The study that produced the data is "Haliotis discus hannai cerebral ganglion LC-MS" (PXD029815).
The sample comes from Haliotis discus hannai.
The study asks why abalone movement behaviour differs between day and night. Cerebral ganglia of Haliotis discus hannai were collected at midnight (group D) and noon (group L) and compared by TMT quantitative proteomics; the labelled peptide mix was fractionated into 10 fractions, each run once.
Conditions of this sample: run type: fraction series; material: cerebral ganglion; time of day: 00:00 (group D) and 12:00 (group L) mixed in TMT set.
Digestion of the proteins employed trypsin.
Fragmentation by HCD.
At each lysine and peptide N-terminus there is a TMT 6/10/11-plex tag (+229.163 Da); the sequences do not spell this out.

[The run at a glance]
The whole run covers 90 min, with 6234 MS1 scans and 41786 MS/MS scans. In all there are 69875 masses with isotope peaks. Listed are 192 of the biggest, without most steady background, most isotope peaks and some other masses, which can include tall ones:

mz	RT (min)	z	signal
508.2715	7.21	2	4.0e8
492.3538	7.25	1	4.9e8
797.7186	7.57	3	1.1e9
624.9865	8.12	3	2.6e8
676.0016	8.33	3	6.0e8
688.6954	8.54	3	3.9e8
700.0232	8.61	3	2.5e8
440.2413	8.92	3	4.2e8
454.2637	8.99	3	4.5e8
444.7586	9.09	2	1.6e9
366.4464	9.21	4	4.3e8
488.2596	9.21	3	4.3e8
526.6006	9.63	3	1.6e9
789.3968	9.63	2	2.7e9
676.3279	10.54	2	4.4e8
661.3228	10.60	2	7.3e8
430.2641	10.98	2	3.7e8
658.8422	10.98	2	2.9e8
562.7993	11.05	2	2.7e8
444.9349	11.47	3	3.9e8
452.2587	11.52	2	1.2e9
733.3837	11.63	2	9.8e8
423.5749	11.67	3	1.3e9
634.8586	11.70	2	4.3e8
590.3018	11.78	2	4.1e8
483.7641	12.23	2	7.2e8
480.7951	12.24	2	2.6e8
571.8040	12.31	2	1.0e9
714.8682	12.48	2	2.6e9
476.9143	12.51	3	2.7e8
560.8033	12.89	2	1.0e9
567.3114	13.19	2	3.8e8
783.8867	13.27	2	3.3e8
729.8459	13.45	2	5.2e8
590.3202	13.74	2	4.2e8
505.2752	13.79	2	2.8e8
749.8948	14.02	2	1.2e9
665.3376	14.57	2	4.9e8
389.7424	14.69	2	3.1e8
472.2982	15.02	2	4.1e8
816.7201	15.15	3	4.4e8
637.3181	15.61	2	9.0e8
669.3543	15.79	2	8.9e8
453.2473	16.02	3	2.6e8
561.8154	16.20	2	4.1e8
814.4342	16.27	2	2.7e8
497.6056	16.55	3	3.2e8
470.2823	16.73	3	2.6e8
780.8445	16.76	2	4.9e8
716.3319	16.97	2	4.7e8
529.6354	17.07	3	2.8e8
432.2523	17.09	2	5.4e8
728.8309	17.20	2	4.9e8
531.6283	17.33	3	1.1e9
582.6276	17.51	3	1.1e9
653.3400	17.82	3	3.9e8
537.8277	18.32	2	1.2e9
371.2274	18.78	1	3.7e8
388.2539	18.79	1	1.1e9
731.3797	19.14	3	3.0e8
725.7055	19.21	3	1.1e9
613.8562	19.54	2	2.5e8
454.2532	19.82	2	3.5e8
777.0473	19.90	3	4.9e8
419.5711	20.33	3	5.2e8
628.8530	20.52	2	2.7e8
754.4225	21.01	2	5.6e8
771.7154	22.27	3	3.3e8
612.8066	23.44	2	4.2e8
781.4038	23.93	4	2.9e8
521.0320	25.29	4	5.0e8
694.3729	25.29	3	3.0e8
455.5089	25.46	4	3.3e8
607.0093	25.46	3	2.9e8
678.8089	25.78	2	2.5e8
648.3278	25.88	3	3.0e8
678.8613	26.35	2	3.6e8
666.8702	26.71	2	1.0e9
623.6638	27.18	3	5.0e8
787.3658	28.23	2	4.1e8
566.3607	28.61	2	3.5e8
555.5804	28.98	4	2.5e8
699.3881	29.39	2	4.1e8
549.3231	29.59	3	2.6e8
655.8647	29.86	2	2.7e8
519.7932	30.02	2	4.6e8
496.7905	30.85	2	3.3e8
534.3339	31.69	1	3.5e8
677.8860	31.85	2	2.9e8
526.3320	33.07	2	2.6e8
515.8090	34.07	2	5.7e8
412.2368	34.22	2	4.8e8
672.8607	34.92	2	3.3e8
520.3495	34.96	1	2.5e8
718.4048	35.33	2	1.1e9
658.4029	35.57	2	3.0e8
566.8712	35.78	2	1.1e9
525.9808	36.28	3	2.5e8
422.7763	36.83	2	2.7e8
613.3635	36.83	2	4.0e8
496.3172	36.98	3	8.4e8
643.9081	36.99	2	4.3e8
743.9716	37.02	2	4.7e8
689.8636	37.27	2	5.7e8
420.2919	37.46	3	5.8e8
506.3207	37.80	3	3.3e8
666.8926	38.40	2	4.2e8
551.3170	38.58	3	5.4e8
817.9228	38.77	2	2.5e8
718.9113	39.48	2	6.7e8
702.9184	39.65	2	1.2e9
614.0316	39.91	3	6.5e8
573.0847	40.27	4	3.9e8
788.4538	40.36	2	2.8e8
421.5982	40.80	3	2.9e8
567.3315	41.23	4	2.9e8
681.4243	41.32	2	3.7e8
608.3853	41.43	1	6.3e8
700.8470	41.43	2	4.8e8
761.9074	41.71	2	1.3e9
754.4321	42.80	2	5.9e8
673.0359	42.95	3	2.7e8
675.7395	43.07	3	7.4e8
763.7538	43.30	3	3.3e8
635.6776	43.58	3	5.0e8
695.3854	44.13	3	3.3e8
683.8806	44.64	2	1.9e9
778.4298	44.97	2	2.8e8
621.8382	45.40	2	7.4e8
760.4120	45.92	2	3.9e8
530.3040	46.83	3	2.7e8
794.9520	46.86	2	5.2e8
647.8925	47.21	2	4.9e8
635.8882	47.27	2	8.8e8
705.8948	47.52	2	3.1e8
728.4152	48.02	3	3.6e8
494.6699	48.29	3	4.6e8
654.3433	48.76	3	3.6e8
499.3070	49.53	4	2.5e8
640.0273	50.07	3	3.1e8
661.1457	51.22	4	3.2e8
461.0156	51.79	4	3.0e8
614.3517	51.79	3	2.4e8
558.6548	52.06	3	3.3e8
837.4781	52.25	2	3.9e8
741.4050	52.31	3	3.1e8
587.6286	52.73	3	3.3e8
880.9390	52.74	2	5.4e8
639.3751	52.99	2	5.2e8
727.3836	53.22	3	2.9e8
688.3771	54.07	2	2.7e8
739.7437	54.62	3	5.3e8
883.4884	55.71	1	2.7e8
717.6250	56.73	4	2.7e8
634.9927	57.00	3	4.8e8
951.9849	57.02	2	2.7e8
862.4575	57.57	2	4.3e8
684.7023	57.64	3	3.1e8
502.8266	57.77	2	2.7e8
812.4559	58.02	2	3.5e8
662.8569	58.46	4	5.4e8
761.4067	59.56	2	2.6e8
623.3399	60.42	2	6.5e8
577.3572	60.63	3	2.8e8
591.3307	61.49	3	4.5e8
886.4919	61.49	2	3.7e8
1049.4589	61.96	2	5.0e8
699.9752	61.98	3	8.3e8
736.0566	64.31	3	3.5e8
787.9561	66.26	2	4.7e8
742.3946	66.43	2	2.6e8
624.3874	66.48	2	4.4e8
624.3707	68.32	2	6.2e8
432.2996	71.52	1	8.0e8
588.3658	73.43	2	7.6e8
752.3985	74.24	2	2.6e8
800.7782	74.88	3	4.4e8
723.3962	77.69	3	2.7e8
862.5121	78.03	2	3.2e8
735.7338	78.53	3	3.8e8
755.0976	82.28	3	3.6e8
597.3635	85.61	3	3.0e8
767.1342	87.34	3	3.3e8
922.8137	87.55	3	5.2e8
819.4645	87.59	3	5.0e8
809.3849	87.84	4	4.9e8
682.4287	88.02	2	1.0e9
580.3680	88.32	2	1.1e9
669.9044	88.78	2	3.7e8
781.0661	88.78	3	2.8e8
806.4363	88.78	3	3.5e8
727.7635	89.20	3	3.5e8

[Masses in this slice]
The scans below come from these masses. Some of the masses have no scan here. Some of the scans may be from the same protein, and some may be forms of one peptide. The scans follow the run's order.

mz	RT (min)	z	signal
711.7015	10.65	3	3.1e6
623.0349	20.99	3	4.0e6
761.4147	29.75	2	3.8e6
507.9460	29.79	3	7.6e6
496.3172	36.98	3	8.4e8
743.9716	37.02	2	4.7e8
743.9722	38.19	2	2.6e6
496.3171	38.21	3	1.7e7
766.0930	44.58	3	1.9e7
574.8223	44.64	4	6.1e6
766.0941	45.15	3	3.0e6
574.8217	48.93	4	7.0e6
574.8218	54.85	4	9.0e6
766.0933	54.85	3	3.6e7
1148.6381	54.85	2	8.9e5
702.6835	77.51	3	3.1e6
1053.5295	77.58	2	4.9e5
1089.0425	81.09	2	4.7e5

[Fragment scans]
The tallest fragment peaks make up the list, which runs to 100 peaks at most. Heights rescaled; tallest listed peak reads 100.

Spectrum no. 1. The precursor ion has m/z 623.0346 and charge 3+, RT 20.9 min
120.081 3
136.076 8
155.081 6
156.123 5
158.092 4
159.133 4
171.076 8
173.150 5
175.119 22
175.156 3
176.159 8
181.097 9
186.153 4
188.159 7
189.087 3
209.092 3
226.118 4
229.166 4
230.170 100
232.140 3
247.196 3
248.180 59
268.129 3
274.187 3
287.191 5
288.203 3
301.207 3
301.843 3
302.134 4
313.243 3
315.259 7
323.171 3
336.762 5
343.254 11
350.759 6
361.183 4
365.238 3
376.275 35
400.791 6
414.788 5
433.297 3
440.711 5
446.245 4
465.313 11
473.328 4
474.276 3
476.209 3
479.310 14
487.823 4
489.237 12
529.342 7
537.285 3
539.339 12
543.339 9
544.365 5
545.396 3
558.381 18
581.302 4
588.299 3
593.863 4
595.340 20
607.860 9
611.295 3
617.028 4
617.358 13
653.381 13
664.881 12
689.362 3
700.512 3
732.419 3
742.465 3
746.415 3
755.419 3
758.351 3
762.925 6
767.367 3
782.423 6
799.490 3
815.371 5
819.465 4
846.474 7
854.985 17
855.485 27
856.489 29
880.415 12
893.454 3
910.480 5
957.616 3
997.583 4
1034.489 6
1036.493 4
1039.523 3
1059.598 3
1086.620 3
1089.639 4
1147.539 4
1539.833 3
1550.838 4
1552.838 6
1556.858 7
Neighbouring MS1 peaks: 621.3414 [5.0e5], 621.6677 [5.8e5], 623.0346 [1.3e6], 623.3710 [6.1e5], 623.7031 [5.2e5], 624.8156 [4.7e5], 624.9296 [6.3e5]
Proposed peptide: LKQEQENYK (prob. 99%)
Source protein: Paramyosin (A0A286QYA2, Haliotis discus)
Annotated peaks:
imm Y: 136.076
cleaved tag: 230.170
a1: 315.259
b1: 343.254
b2(2+): 350.759
y1: 376.275
b3(2+): 414.788
b4(2+): 479.310
y2: 539.339
b5(2+): 543.339
b6(2+): 607.860
prec-18(3+): 617.028
prec-17(3+): 617.358
y3: 653.381
b7(2+): 664.881
b2: 700.512
b8(2+): 746.415
y8(2+): 762.925
y4: 782.423
y5-17: 893.454
y5: 910.480
b4: 957.616
y6: 1039.523

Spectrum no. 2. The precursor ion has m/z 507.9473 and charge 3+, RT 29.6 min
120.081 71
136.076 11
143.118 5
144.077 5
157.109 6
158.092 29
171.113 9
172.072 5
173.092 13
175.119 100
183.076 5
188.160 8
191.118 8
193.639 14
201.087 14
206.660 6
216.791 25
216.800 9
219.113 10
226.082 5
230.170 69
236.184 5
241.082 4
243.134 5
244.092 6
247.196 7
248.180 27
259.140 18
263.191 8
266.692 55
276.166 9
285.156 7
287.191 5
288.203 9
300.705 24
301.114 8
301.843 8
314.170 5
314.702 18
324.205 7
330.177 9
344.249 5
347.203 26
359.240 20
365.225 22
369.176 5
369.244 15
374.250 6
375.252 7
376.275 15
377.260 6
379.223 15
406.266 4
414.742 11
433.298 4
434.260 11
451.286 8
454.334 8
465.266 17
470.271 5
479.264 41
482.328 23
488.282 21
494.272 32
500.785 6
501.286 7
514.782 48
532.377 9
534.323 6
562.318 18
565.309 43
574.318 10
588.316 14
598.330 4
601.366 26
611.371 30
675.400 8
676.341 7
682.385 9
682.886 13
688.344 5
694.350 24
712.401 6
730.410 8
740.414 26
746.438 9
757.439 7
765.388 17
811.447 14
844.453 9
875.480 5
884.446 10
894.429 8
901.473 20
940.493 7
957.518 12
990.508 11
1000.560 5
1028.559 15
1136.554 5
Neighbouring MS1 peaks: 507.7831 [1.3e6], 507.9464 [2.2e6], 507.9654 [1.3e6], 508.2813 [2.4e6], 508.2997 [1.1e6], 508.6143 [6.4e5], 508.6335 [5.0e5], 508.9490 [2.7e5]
Proposed peptide: RLEEAEAFATR (prob. 99%)
Source protein: Paramyosin (A0A286QYA2, Haliotis discus)
Annotated peaks:
imm F: 120.081
y1-18: 157.109
y1-17: 158.092
int AT: 173.092
y1: 175.119
int EA-18: 183.076
int AF-28: 191.118
b1(2+): 193.639
int EA: 201.087
int AF: 219.113
cleaved tag: 230.170
int LE: 243.134
y2-17: 259.140
y2: 276.166
b3(2+): 314.702
y3-17: 330.177
y3: 347.203
b4(2+): 379.223
b5(2+): 414.742
b6(2+): 479.264
b2-17: 482.328
y4: 494.272
b7(2+): 514.782
y5: 565.309
b8(2+): 588.316
b3-17: 611.371
y6-18: 676.341
y6: 694.350
b4-17: 740.414
b4: 757.439
y7: 765.388
b5-17: 811.447
y8: 894.429
b6-17: 940.493
b6: 957.518
a7: 1000.560
b7: 1028.559
y10: 1136.554

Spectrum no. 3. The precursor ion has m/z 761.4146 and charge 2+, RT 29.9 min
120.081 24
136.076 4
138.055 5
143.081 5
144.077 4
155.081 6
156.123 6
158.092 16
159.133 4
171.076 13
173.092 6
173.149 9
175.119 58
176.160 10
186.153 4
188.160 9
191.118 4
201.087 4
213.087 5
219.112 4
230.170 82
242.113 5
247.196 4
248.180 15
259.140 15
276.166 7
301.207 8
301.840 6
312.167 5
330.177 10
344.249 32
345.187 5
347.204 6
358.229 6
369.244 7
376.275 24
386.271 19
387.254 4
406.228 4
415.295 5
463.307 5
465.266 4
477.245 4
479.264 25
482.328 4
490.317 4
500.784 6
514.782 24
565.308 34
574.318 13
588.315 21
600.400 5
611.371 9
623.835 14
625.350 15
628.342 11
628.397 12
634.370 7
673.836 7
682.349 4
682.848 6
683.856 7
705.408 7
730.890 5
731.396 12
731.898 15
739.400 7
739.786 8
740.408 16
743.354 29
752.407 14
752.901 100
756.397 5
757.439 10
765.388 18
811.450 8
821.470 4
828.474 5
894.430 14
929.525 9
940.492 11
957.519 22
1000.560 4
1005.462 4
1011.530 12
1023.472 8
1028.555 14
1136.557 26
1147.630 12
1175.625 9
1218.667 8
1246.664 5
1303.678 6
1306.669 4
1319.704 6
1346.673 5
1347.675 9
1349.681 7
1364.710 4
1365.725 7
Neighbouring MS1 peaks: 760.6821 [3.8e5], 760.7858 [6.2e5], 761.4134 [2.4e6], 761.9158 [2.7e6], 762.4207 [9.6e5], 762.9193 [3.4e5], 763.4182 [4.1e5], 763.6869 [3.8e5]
Same neutral mass as scan 2, at another charge and at about the same time. The peaks in common include scan 2's b8(2+), y1, y2, y3, y5, y7, y8 and y10.
Proposed peptide: RLEEAEAFATR (prob. 99%)
Source protein: Paramyosin (A0A286QYA2, Haliotis discus)
Annotated peaks:
imm F: 120.081
int AT-18: 155.081
y1-17: 158.092
int AT: 173.092
y1: 175.119
int AF-28: 191.118
int EA: 201.087
int AF: 219.112
cleaved tag: 230.170
y2-17: 259.140
y2: 276.166
y3-17: 330.177
y3: 347.204
b1: 386.271
b5-17(2+): 406.228
y4-17: 477.245
b6(2+): 479.264
b2-17: 482.328
b7(2+): 514.782
y5: 565.308
b8(2+): 588.315
a3: 600.400
b3-17: 611.371
b9(2+): 623.835
b3: 628.397
b4-17: 740.408
prec-18(2+): 752.407
prec-17(2+): 752.901
b4: 757.439
y7: 765.388
b5-17: 811.450
b5: 828.474
y8: 894.430
a6: 929.525
b6-17: 940.492
b6: 957.519
a7: 1000.560
y9-18: 1005.462
b7-17: 1011.530
y9: 1023.472
b7: 1028.555
y10: 1136.557
a8: 1147.630
b8: 1175.625
a9: 1218.667
b9: 1246.664

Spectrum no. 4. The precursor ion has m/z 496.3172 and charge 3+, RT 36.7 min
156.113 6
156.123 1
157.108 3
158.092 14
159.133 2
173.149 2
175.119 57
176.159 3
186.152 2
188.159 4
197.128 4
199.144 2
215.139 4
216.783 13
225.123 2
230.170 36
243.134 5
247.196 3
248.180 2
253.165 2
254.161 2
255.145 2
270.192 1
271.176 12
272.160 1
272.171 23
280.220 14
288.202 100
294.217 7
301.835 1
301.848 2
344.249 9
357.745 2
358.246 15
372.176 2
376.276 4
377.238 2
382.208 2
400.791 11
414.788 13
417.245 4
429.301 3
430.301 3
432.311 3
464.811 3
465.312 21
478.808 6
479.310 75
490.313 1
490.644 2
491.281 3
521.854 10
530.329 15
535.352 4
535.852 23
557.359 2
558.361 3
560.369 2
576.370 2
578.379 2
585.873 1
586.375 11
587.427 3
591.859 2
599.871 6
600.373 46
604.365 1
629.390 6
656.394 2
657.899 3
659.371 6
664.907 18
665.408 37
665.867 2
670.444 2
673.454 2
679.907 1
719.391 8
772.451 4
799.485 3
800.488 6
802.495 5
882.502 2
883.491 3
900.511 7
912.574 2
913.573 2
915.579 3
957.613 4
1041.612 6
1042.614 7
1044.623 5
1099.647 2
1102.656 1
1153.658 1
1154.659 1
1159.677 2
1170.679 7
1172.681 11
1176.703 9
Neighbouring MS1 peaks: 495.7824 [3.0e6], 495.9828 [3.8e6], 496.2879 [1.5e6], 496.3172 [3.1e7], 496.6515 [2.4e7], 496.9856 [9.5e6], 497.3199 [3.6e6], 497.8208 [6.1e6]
Proposed peptide: KQLEIEIR (prob. 99%)
Source protein: Paramyosin (A0A286QYA2, Haliotis discus)
Annotated peaks:
y1-18: 157.108
y1-17: 158.092
y1: 175.119
int LE-28: 215.139
int LE-18: 225.123
cleaved tag: 230.170
int LE: 243.134
y2-18: 270.192
y2-17: 271.176
y2: 288.202
b1(2+): 294.217
b2(2+): 358.246
int EIE: 372.176
b3(2+): 414.788
y3: 417.245
b4(2+): 479.310
prec-18(3+): 490.313
prec-17(3+): 490.644
y4: 530.329
b5(2+): 535.852
b1: 587.427
b6-17(2+): 591.859
b6(2+): 600.373
y5: 659.371
y6: 772.451
y7-18: 882.502
y7-17: 883.491
y7: 900.511
b4: 957.613

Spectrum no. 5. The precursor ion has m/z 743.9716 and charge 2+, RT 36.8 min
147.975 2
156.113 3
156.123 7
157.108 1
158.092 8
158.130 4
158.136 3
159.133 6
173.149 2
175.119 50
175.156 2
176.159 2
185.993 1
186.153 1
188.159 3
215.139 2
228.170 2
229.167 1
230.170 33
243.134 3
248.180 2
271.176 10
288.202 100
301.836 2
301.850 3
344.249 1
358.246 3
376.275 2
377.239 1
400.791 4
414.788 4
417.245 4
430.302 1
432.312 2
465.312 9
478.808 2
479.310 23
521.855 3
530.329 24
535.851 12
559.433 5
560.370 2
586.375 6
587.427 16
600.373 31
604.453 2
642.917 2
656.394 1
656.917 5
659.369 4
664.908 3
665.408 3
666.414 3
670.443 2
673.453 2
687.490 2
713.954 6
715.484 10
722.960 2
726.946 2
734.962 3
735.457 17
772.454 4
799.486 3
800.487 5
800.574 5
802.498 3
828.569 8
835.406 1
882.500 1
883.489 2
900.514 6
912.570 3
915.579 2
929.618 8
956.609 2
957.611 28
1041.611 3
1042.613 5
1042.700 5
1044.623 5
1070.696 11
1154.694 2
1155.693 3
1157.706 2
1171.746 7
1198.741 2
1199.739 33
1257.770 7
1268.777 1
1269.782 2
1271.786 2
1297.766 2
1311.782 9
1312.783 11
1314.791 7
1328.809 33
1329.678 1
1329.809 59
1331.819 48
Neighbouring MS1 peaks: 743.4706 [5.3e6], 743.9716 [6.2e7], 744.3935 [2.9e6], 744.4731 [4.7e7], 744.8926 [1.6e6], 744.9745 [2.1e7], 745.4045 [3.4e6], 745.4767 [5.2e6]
The same neutral mass as scan 4, in a different charge state and at about the same time. Shared peaks include that scan's b6(2+), y1, y2, y3, y4, y5, y6 and y7.
Proposed peptide: KQLEIEIR (prob. 99%)
Source protein: Paramyosin (A0A286QYA2, Haliotis discus)
Annotated peaks:
y1-18: 157.108
y1-17: 158.092
y1: 175.119
int LE-28: 215.139
cleaved tag: 230.170
int LE: 243.134
y2-17: 271.176
y2: 288.202
y3: 417.245
b4(2+): 479.310
y4: 530.329
b5(2+): 535.851
a1: 559.433
b1: 587.427
b6(2+): 600.373
b7(2+): 656.917
y5: 659.369
a2: 687.490
b2: 715.484
prec-18(2+): 734.962
prec-17(2+): 735.457
y6: 772.454
a3: 800.574
b3: 828.569
y7-18: 882.500
y7-17: 883.489
y7: 900.514
a4: 929.618
b4: 957.611
a5: 1042.700
b5: 1070.696
a6: 1171.746
b6: 1199.739

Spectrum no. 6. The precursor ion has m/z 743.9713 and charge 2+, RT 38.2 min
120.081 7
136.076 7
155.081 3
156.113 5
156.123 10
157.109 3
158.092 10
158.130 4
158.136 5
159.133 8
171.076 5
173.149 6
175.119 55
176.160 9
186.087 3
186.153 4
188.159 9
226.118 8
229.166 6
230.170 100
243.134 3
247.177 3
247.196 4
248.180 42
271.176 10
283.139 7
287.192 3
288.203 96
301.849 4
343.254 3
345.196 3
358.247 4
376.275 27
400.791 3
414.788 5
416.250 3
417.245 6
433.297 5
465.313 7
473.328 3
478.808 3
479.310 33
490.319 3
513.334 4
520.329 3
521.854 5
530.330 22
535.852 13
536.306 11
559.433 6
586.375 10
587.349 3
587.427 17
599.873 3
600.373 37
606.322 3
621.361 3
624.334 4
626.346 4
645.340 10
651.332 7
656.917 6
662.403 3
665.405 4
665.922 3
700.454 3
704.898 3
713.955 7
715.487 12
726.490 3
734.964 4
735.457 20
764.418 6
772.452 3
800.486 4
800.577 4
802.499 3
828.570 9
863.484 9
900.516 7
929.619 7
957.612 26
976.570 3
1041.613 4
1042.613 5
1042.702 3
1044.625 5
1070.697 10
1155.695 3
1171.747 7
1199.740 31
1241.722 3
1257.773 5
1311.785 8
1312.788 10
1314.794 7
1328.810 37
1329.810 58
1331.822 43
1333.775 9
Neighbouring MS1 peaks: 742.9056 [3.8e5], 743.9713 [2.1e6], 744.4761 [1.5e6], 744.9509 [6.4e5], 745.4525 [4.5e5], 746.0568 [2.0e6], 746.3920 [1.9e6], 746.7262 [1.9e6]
Same precursor as scan 5. Recurring here: scan 5's b6(2+), b7(2+), y1, y2, y3, y4, y6 and y7.
Proposed peptide: KQLEIEIR (prob. 99%)
Source protein: Paramyosin (A0A286QYA2, Haliotis discus)
Annotated peaks:
y1-18: 157.109
y1-17: 158.092
y1: 175.119
cleaved tag: 230.170
y2-17: 271.176
y2: 288.203
y3: 417.245
b4(2+): 479.310
y4: 530.330
b5(2+): 535.852
a1: 559.433
b1: 587.427
b6(2+): 600.373
b7(2+): 656.917
b2: 715.487
prec-18(2+): 734.964
prec-17(2+): 735.457
y6: 772.452
a3: 800.577
b3: 828.570
y7: 900.516
a4: 929.619
b4: 957.612
a5: 1042.702
b5: 1070.697
a6: 1171.747
b6: 1199.740

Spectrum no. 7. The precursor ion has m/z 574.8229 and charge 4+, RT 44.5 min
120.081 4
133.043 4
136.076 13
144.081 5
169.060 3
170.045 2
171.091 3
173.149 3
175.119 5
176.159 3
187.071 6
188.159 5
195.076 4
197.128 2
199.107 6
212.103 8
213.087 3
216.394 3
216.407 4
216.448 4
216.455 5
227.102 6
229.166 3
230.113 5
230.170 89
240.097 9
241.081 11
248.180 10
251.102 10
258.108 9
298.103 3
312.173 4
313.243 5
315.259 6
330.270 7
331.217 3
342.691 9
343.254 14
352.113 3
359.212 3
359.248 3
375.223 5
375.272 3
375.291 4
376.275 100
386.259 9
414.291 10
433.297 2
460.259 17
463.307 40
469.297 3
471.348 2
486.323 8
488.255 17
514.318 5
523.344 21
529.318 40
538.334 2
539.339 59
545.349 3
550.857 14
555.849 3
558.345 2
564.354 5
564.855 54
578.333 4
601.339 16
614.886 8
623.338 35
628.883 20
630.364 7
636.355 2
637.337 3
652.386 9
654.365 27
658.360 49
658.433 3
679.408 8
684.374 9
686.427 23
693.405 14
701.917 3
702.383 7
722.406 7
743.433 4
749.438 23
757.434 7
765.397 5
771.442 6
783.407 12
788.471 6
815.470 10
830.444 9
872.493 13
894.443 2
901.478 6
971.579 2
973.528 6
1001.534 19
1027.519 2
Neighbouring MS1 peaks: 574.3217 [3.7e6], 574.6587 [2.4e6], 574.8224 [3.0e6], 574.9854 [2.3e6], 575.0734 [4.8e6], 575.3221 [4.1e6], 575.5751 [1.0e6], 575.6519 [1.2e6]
Relative to scan 1, the neutral mass is about 429.18 Da heavier. Shared peaks include scan 1's b1, y1 and y2.
Proposed peptide: LADELKQEQEN[Deamidated]YK (prob. 99%)
Source protein: Paramyosin (A0A286QYA2, Haliotis discus)
Annotated peaks:
imm Y: 136.076
cleaved tag: 230.170
a1: 315.259
b1: 343.254
y1-17: 359.248
y1: 376.275
b2: 414.291
b3: 529.318
y2: 539.339
b6-18(2+): 555.849
b6(2+): 564.855
b7(2+): 628.883
a4: 630.364
y3-18: 636.355
y3-17: 637.337
y3: 654.365
b4: 658.360
b8(2+): 693.405
b9(2+): 757.434
y4-18: 765.397
b5: 771.442
y4: 783.407
y5-17: 894.443

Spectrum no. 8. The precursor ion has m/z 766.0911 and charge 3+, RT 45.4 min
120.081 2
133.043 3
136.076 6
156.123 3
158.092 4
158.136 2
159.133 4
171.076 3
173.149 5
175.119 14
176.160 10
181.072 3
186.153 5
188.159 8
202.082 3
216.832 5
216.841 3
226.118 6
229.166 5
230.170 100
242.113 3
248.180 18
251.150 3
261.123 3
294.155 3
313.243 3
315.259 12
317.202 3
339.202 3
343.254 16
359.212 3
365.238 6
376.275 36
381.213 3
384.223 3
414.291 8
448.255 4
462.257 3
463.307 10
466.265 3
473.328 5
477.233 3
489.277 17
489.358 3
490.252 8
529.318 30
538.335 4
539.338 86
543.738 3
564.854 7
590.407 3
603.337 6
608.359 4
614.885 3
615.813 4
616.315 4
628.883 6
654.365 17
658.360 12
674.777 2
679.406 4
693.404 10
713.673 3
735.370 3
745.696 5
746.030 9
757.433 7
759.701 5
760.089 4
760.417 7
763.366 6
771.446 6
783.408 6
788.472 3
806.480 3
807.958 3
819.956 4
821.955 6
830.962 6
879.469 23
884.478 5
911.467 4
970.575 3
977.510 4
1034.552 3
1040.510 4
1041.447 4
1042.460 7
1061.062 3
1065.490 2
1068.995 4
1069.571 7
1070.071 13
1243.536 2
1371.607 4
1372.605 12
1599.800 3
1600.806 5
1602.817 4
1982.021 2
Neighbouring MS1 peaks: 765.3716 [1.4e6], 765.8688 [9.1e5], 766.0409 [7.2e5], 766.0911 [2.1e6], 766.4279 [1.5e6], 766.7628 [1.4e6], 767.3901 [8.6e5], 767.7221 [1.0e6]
Same neutral mass as scan 7, at another charge. The peaks in common include scan 7's b6(2+), b7(2+), b8(2+), b9(2+), y1, y2, y3 and y4.
Proposed peptide: LADELKQEQEN[Deamidated]YK (prob. 99%)
Source protein: Paramyosin (A0A286QYA2, Haliotis discus)
Annotated peaks:
imm Y: 136.076
cleaved tag: 230.170
a1: 315.259
b1: 343.254
y1: 376.275
b2: 414.291
b3: 529.318
y2: 539.338
b6(2+): 564.854
b7(2+): 628.883
y3: 654.365
b4: 658.360
b8(2+): 693.404
b9(2+): 757.433
prec-18(3+): 760.089
prec-17(3+): 760.417
b5: 771.446
y4: 783.408
y9(2+): 819.956
b10(2+): 821.955
b11(2+): 879.469
y10(2+): 884.478
y5: 911.467
y12(2+): 977.510
y6: 1040.510

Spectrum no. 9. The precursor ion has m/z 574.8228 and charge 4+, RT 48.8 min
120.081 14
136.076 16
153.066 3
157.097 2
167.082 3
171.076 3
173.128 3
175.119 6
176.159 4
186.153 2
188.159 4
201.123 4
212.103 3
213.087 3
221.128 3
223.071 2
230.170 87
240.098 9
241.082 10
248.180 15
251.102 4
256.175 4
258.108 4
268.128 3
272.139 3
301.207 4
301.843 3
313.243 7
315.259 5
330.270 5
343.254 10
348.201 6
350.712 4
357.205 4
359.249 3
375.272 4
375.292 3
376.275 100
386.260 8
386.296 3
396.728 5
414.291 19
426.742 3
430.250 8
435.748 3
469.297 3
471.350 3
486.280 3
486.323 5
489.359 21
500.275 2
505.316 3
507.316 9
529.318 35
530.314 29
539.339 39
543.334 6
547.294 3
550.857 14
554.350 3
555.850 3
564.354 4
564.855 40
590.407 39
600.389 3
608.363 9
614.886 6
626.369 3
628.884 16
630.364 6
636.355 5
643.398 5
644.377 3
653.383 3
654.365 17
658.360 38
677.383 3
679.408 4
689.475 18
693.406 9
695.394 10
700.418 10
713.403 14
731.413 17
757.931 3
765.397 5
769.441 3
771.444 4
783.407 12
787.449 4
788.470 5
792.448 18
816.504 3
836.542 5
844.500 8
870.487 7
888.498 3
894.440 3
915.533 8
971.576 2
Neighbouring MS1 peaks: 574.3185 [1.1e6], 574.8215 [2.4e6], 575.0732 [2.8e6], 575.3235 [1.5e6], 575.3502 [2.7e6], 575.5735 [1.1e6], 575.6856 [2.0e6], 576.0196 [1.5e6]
The same precursor as scan 7, but 4 min later. Recurring here: that scan's b5, b6(2+), b7(2+), b8(2+), y1, y2, y3 and y4.
Proposed peptide: LADELKQEQEN[Deamidated]YK (prob. 99%)
Source protein: Paramyosin (A0A286QYA2, Haliotis discus)
Annotated peaks:
imm Y: 136.076
cleaved tag: 230.170
a1: 315.259
b1: 343.254
y1-17: 359.249
y1: 376.275
a2: 386.296
b2: 414.291
b3: 529.318
y2: 539.339
b6-18(2+): 555.850
b6(2+): 564.855
int ELK: 600.389
b7(2+): 628.884
a4: 630.364
y3-18: 636.355
y3: 654.365
b4: 658.360
b8(2+): 693.406
y4-18: 765.397
b5: 771.444
y4: 783.407
y5-17: 894.440

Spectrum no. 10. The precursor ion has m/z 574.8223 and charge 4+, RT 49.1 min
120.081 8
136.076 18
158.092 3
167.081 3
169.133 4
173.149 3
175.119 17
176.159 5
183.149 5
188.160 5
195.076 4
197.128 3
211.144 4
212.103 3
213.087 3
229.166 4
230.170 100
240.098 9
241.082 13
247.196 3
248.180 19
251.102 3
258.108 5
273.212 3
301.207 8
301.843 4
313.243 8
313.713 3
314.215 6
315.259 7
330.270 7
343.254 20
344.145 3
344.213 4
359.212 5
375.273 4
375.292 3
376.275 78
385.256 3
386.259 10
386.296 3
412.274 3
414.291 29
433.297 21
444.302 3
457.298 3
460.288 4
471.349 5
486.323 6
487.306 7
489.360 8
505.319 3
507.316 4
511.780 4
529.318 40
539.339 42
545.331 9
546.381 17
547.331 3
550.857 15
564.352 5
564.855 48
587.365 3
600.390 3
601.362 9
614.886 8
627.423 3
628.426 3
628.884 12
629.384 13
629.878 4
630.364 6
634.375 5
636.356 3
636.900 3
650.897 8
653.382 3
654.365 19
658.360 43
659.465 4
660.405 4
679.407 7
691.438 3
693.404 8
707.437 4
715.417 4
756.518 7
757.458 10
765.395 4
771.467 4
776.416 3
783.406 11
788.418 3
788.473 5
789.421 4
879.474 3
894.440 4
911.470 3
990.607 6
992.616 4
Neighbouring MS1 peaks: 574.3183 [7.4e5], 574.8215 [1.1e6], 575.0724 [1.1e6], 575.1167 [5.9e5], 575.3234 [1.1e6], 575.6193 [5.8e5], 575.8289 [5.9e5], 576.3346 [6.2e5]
Same precursor as scan 9 and at about the same time. Recurring here: that scan's b4, b6(2+), b7(2+), b8(2+), y1, y2, y3 and y4.
Proposed peptide: LADELKQEQEN[Deamidated]YK (prob. 99%)
Source protein: Paramyosin (A0A286QYA2, Haliotis discus)
Annotated peaks:
imm Y: 136.076
cleaved tag: 230.170
int QE-18: 240.098
int QE: 258.108
a1: 315.259
b1: 343.254
y1: 376.275
a2: 386.296
b2: 414.291
int LK: 471.349
int KQ: 486.323
b3: 529.318
y2: 539.339
b6(2+): 564.855
int ELK: 600.390
b7(2+): 628.884
b7(2+) iso1: 629.384
a4: 630.364
y3-18: 636.356
y3: 654.365
b4: 658.360
b8(2+): 693.404
int DELK: 715.417
y4-18: 765.395
y4: 783.406
b11(2+): 879.474
y5-17: 894.440
y5: 911.470

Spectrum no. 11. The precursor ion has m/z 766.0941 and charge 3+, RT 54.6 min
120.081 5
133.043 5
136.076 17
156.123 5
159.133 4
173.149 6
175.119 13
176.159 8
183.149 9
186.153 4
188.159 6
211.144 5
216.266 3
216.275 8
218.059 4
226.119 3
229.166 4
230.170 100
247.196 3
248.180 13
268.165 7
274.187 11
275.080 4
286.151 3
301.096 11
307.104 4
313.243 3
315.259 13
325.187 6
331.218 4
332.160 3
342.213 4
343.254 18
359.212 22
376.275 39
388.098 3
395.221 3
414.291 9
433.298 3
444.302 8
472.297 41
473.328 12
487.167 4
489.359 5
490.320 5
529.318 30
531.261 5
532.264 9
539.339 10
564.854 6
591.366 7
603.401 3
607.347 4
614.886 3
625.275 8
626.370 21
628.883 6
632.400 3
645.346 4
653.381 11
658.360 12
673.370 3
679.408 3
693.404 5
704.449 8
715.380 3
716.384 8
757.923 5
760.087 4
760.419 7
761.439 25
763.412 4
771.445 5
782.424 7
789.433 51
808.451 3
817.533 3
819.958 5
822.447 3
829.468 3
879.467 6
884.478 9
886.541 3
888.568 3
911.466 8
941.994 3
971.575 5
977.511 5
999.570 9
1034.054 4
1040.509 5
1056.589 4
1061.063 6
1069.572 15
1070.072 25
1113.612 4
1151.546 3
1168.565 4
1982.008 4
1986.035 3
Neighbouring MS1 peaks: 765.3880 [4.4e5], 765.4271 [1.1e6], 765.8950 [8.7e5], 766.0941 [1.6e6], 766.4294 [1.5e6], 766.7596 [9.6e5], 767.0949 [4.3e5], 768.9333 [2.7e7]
Same neutral mass as scan 10, in a different charge state, but 5 min later. A modification may sit on another residue here, which would move the fragments between the two sites. Recurring here: that scan's b4, b6(2+), b7(2+), b8(2+), b11(2+), y1, y2 and y5.
Proposed peptide: LADELKQEQ[Deamidated]ENYK (prob. 99%)
Source protein: Paramyosin (A0A286QYA2, Haliotis discus)
Annotated peaks:
imm Y: 136.076
cleaved tag: 230.170
a1: 315.259
b1: 343.254
y1: 376.275
b2: 414.291
b3: 529.318
y2: 539.339
b6(2+): 564.854
b7(2+): 628.883
y3: 653.381
b4: 658.360
b8(2+): 693.404
b9(2+): 757.923
prec-18(3+): 760.087
prec-17(3+): 760.419
y8(2+): 763.412
b5: 771.445
y4: 782.424
y9(2+): 819.958
b10(2+): 822.447
b11(2+): 879.467
y10(2+): 884.478
y5: 911.466
y11(2+): 941.994
y12(2+): 977.511
y6: 1040.509
y7-17: 1151.546
y7: 1168.565

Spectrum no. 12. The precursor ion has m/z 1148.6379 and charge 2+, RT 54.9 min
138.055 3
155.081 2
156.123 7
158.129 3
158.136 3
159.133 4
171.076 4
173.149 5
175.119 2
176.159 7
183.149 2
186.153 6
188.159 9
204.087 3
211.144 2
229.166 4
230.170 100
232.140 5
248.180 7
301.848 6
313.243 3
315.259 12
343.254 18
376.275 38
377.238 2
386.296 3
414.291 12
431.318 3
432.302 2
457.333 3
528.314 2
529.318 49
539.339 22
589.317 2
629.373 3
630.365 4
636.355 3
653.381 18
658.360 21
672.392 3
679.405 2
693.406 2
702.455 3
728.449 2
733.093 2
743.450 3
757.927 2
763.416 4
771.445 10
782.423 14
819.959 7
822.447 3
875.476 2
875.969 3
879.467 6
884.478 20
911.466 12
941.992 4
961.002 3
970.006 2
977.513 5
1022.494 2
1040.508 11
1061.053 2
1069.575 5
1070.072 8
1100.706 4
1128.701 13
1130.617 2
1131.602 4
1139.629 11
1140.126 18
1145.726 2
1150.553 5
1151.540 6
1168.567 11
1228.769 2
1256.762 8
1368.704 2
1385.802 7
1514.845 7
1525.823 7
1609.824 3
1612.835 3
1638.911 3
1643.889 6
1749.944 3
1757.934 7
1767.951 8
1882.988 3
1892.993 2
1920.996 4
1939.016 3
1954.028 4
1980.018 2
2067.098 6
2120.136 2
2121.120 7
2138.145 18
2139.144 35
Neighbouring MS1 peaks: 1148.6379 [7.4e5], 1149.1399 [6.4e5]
The same neutral mass as scan 11, at another charge and at about the same time. Recurring here: scan 11's y5, y6, y7, y8(2+), y9(2+), y10(2+), y11(2+) and y12(2+).
Proposed peptide: LADELKQEQ[Deamidated]ENYK (prob. 99%)
Source protein: Paramyosin (A0A286QYA2, Haliotis discus)
Annotated peaks:
cleaved tag: 230.170
a1: 315.259
b1: 343.254
y1: 376.275
a2: 386.296
b2: 414.291
b3: 529.318
y2: 539.339
a4: 630.365
y3-17: 636.355
y3: 653.381
b4: 658.360
b8(2+): 693.406
int ELKQ: 728.449
a5: 743.450
b9(2+): 757.927
y8(2+): 763.416
b5: 771.445
y4: 782.423
y9(2+): 819.959
b10(2+): 822.447
y10-18(2+): 875.476
y10-17(2+): 875.969
b11(2+): 879.467
y10(2+): 884.478
y5: 911.466
y11(2+): 941.992
b12(2+): 961.002
y12(2+): 977.513
y6-18: 1022.494
y6: 1040.508
a6: 1100.706
b6: 1128.701
prec-18(2+): 1139.629
prec-17(2+): 1140.126
y7-18: 1150.553
y7-17: 1151.540
y7: 1168.567
a7: 1228.769
b7: 1256.762
b8: 1385.802
b9: 1514.845
y8: 1525.823
y9: 1638.911
b10: 1643.889
y10-18: 1749.944
b11: 1757.934
y10: 1767.951
y11: 1882.988
a12: 1892.993
b12: 1920.996
y12: 1954.028

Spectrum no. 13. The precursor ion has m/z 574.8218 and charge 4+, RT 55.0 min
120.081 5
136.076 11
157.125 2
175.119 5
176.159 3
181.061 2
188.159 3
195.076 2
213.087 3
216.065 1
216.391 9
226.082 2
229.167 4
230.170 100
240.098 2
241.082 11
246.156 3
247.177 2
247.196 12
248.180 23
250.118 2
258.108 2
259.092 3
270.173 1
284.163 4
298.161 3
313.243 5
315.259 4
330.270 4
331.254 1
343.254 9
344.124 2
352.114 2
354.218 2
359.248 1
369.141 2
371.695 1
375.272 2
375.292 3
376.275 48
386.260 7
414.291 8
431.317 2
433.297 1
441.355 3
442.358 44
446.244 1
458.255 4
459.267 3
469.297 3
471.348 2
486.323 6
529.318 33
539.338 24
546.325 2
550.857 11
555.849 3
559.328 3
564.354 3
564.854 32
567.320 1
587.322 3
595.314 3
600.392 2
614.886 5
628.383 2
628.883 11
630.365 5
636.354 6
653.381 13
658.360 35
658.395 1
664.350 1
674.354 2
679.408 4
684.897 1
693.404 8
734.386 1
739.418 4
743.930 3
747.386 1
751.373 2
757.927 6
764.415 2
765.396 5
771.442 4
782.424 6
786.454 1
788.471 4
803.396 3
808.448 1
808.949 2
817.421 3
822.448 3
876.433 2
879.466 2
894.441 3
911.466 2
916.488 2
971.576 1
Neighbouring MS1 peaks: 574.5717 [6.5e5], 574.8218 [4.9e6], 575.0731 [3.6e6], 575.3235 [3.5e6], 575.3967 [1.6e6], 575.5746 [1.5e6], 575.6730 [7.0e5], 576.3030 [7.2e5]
Same precursor as scan 10, but 6 min later. A modification may sit on another residue here, which would move the fragments between the two sites. Shared peaks include scan 10's b4, b6(2+), b7(2+), b8(2+), b11(2+), y1, y2 and y5.
Proposed peptide: LADELKQEQ[Deamidated]ENYK (prob. 99%)
Source protein: Paramyosin (A0A286QYA2, Haliotis discus)
Annotated peaks:
imm Y: 136.076
cleaved tag: 230.170
int QE-18: 240.098
int EQ[Deamidated]-18: 241.082
int QE: 258.108
int EQ[Deamidated]: 259.092
y2(2+): 270.173
a1: 315.259
b1: 343.254
y1-17: 359.248
y1: 376.275
b2: 414.291
int LK: 471.348
int KQ: 486.323
b3: 529.318
y2: 539.338
b6-18(2+): 555.849
b6(2+): 564.854
int ELK: 600.392
b7(2+): 628.883
a4: 630.365
y3-17: 636.354
y3: 653.381
b4: 658.360
b8-17(2+): 684.897
b8(2+): 693.404
b9(2+): 757.927
y4-18: 764.415
y4-17: 765.396
b5: 771.442
y4: 782.424
b10(2+): 822.448
b11(2+): 879.466
y5-17: 894.441
y5: 911.466

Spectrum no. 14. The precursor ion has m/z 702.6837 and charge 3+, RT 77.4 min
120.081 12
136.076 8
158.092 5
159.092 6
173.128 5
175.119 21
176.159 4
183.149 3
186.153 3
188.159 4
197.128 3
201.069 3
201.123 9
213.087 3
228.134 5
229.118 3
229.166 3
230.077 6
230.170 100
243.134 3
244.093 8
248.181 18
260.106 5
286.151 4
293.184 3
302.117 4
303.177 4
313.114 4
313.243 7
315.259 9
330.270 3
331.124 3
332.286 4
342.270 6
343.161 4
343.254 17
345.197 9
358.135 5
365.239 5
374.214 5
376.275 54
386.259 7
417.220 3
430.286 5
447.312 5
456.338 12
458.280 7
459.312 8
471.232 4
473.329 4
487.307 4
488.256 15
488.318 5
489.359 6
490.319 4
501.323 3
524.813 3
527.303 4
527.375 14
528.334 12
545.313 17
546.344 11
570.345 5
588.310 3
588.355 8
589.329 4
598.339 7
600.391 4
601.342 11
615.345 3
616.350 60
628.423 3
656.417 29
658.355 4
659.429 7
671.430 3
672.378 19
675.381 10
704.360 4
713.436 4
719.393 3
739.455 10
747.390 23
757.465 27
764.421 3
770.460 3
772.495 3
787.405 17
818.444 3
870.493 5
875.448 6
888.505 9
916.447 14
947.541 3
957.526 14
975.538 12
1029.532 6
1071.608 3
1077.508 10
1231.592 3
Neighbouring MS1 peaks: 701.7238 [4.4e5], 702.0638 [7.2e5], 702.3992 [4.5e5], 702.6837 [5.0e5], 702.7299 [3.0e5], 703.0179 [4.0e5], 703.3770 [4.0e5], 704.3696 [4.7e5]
Proposed peptide: DISAMQSDLEDAINAQR (prob. 99%)
Source protein: Paramyosin (A0A286QYA2, Haliotis discus)
Annotated peaks:
y1-17: 158.092
y1: 175.119
cleaved tag: 230.170
y2-17: 286.151
y2: 303.177
int QSD-18: 313.114
int QSD: 331.124
b1: 345.197
y3: 374.214
a2: 430.286
b2: 458.280
y4-17: 471.232
y4: 488.256
b3-18: 527.303
b3: 545.313
a4: 588.355
b4-18: 598.339
y5: 601.342
b4: 616.350
y6: 672.378
a5: 719.393
b5: 747.390
y7: 787.405
b6: 875.448
y8: 916.447
y9: 1029.532
b8: 1077.508
y11: 1231.592

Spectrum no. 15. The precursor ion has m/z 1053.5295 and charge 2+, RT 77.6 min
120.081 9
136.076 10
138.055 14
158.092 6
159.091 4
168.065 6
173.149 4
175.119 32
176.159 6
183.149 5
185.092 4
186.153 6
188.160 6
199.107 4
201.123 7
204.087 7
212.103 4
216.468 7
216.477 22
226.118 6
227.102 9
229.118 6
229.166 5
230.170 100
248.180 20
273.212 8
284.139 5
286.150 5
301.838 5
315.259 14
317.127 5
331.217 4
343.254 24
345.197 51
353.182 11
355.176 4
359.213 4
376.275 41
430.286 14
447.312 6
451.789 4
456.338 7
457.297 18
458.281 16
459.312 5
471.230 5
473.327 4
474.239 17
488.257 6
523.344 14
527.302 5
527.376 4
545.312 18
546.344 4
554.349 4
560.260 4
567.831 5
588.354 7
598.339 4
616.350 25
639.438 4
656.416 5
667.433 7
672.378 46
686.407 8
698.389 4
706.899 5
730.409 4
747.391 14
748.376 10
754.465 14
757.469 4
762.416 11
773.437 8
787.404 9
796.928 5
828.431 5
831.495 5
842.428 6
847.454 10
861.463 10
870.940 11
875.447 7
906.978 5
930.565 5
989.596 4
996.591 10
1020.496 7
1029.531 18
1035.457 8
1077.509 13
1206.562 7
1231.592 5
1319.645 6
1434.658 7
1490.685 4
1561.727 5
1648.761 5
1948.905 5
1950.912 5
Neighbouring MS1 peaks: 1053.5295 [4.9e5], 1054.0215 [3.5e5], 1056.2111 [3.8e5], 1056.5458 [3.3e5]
Same neutral mass as scan 14, at another charge and at about the same time. Recurring here: that scan's b6, b8, y1, y4, y6, y7, y9 and y11.
Proposed peptide: DISAMQSDLEDAINAQR (prob. 90%)
Source protein: Paramyosin (A0A286QYA2, Haliotis discus)
Annotated peaks:
y1-17: 158.092
y1: 175.119
cleaved tag: 230.170
y2-17: 286.150
b1: 345.197
a2: 430.286
b2: 458.281
y4-17: 471.230
y4: 488.257
b3-18: 527.302
b3: 545.312
a4: 588.354
b4-18: 598.339
b4: 616.350
y6: 672.378
b5: 747.391
y7: 787.404
a6: 847.454
b6: 875.447
y9: 1029.531
b8: 1077.509
y11: 1231.592
b10: 1319.645
b11: 1434.658
y13: 1490.685
y14: 1561.727
y15: 1648.761

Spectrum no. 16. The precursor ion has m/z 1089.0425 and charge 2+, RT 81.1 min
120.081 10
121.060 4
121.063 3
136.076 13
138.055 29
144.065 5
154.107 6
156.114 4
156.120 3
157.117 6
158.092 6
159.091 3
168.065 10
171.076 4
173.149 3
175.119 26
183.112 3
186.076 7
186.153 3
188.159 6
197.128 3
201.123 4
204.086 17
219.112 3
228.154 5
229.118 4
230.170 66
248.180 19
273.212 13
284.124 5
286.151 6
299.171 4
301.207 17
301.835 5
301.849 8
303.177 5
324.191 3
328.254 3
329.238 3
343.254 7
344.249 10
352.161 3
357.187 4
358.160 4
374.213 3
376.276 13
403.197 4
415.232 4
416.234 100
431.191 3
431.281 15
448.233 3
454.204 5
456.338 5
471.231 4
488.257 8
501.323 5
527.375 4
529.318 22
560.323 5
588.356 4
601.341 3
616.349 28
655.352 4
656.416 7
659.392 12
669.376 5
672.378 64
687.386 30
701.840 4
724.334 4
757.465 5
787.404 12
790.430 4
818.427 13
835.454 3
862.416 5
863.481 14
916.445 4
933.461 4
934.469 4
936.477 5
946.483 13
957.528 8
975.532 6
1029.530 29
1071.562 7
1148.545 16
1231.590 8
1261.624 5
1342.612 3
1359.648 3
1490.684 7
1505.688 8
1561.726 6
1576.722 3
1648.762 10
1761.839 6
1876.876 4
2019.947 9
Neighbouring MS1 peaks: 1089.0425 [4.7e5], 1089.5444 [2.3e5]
Against scan 15, the neutral mass is about 71.03 Da heavier. Shared peaks include that scan's y4, y6, y7, y9, y11, y13, y14 and y15. Moved by the same mass: scan 15's b1 to 416.234 (b2 here), b2 to 529.318 (b3 here), b3 to 616.349 (b4 here), b4 to 687.386 (b5 here), b5 to 818.427 (b6 here).
Proposed peptide: ADISAMQSDLEDAINAQR (prob. 99%)
Source protein: Paramyosin (A0A286QYA2, Haliotis discus)
Annotated peaks:
y1-17: 158.092
y1: 175.119
int IS-18: 183.112
int IS: 201.123
int DI: 229.118
cleaved tag: 230.170
a1: 273.212
y2-17: 286.151
int AIN: 299.171
b1: 301.207
y2: 303.177
y3-17: 357.187
int DLE: 358.160
y3: 374.213
b2: 416.234
y4-17: 471.231
y4: 488.257
a3: 501.323
b3: 529.318
a4: 588.356
y5: 601.341
b4: 616.349
y6-17: 655.352
a5: 659.392
b5-18: 669.376
y6: 672.378
b5: 687.386
y7: 787.404
a6: 790.430
b6: 818.427
y8: 916.445
b7: 946.483
y9: 1029.530
b9: 1148.545
y11: 1231.590
b10: 1261.624
y12-17: 1342.612
y12: 1359.648
y13: 1490.684
b12: 1505.688
y14: 1561.726
b13: 1576.722
y15: 1648.762
y16: 1761.839
y17: 1876.876

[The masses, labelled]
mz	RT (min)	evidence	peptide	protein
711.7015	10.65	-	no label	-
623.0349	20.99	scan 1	LKQEQENYK	Paramyosin (A0A286QYA2)
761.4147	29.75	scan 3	RLEEAEAFATR	Paramyosin (A0A286QYA2)
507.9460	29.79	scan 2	RLEEAEAFATR	Paramyosin (A0A286QYA2)
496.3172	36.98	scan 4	KQLEIEIR	Paramyosin (A0A286QYA2)
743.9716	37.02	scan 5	KQLEIEIR	Paramyosin (A0A286QYA2)
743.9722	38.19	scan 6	KQLEIEIR	Paramyosin (A0A286QYA2)
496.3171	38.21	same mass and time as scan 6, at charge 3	KQLEIEIR	Paramyosin (A0A286QYA2)
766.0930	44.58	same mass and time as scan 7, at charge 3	LADELKQEQEN[Deamidated]YK	Paramyosin (A0A286QYA2)
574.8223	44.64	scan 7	LADELKQEQEN[Deamidated]YK	Paramyosin (A0A286QYA2)
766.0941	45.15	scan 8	LADELKQEQEN[Deamidated]YK	Paramyosin (A0A286QYA2)
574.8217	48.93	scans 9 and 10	LADELKQEQEN[Deamidated]YK	Paramyosin (A0A286QYA2)
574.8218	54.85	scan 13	LADELKQEQ[Deamidated]ENYK	Paramyosin (A0A286QYA2)
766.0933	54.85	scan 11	LADELKQEQ[Deamidated]ENYK	Paramyosin (A0A286QYA2)
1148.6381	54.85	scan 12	LADELKQEQ[Deamidated]ENYK	Paramyosin (A0A286QYA2)
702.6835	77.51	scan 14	DISAMQSDLEDAINAQR	Paramyosin (A0A286QYA2)
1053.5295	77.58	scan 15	DISAMQSDLEDAINAQR	Paramyosin (A0A286QYA2)
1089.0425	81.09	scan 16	ADISAMQSDLEDAINAQR	Paramyosin (A0A286QYA2)

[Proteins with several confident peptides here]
- Scans 1, 2, 3, 4, 5, 6, 7, 8, 9, 10, 11, 12, 13, 14, 15 and 16: 6 peptides of Paramyosin (A0A286QYA2, Haliotis discus). These scans cover residues 655-672, 688-700, 707-714 and 719-729 of its 860 residues.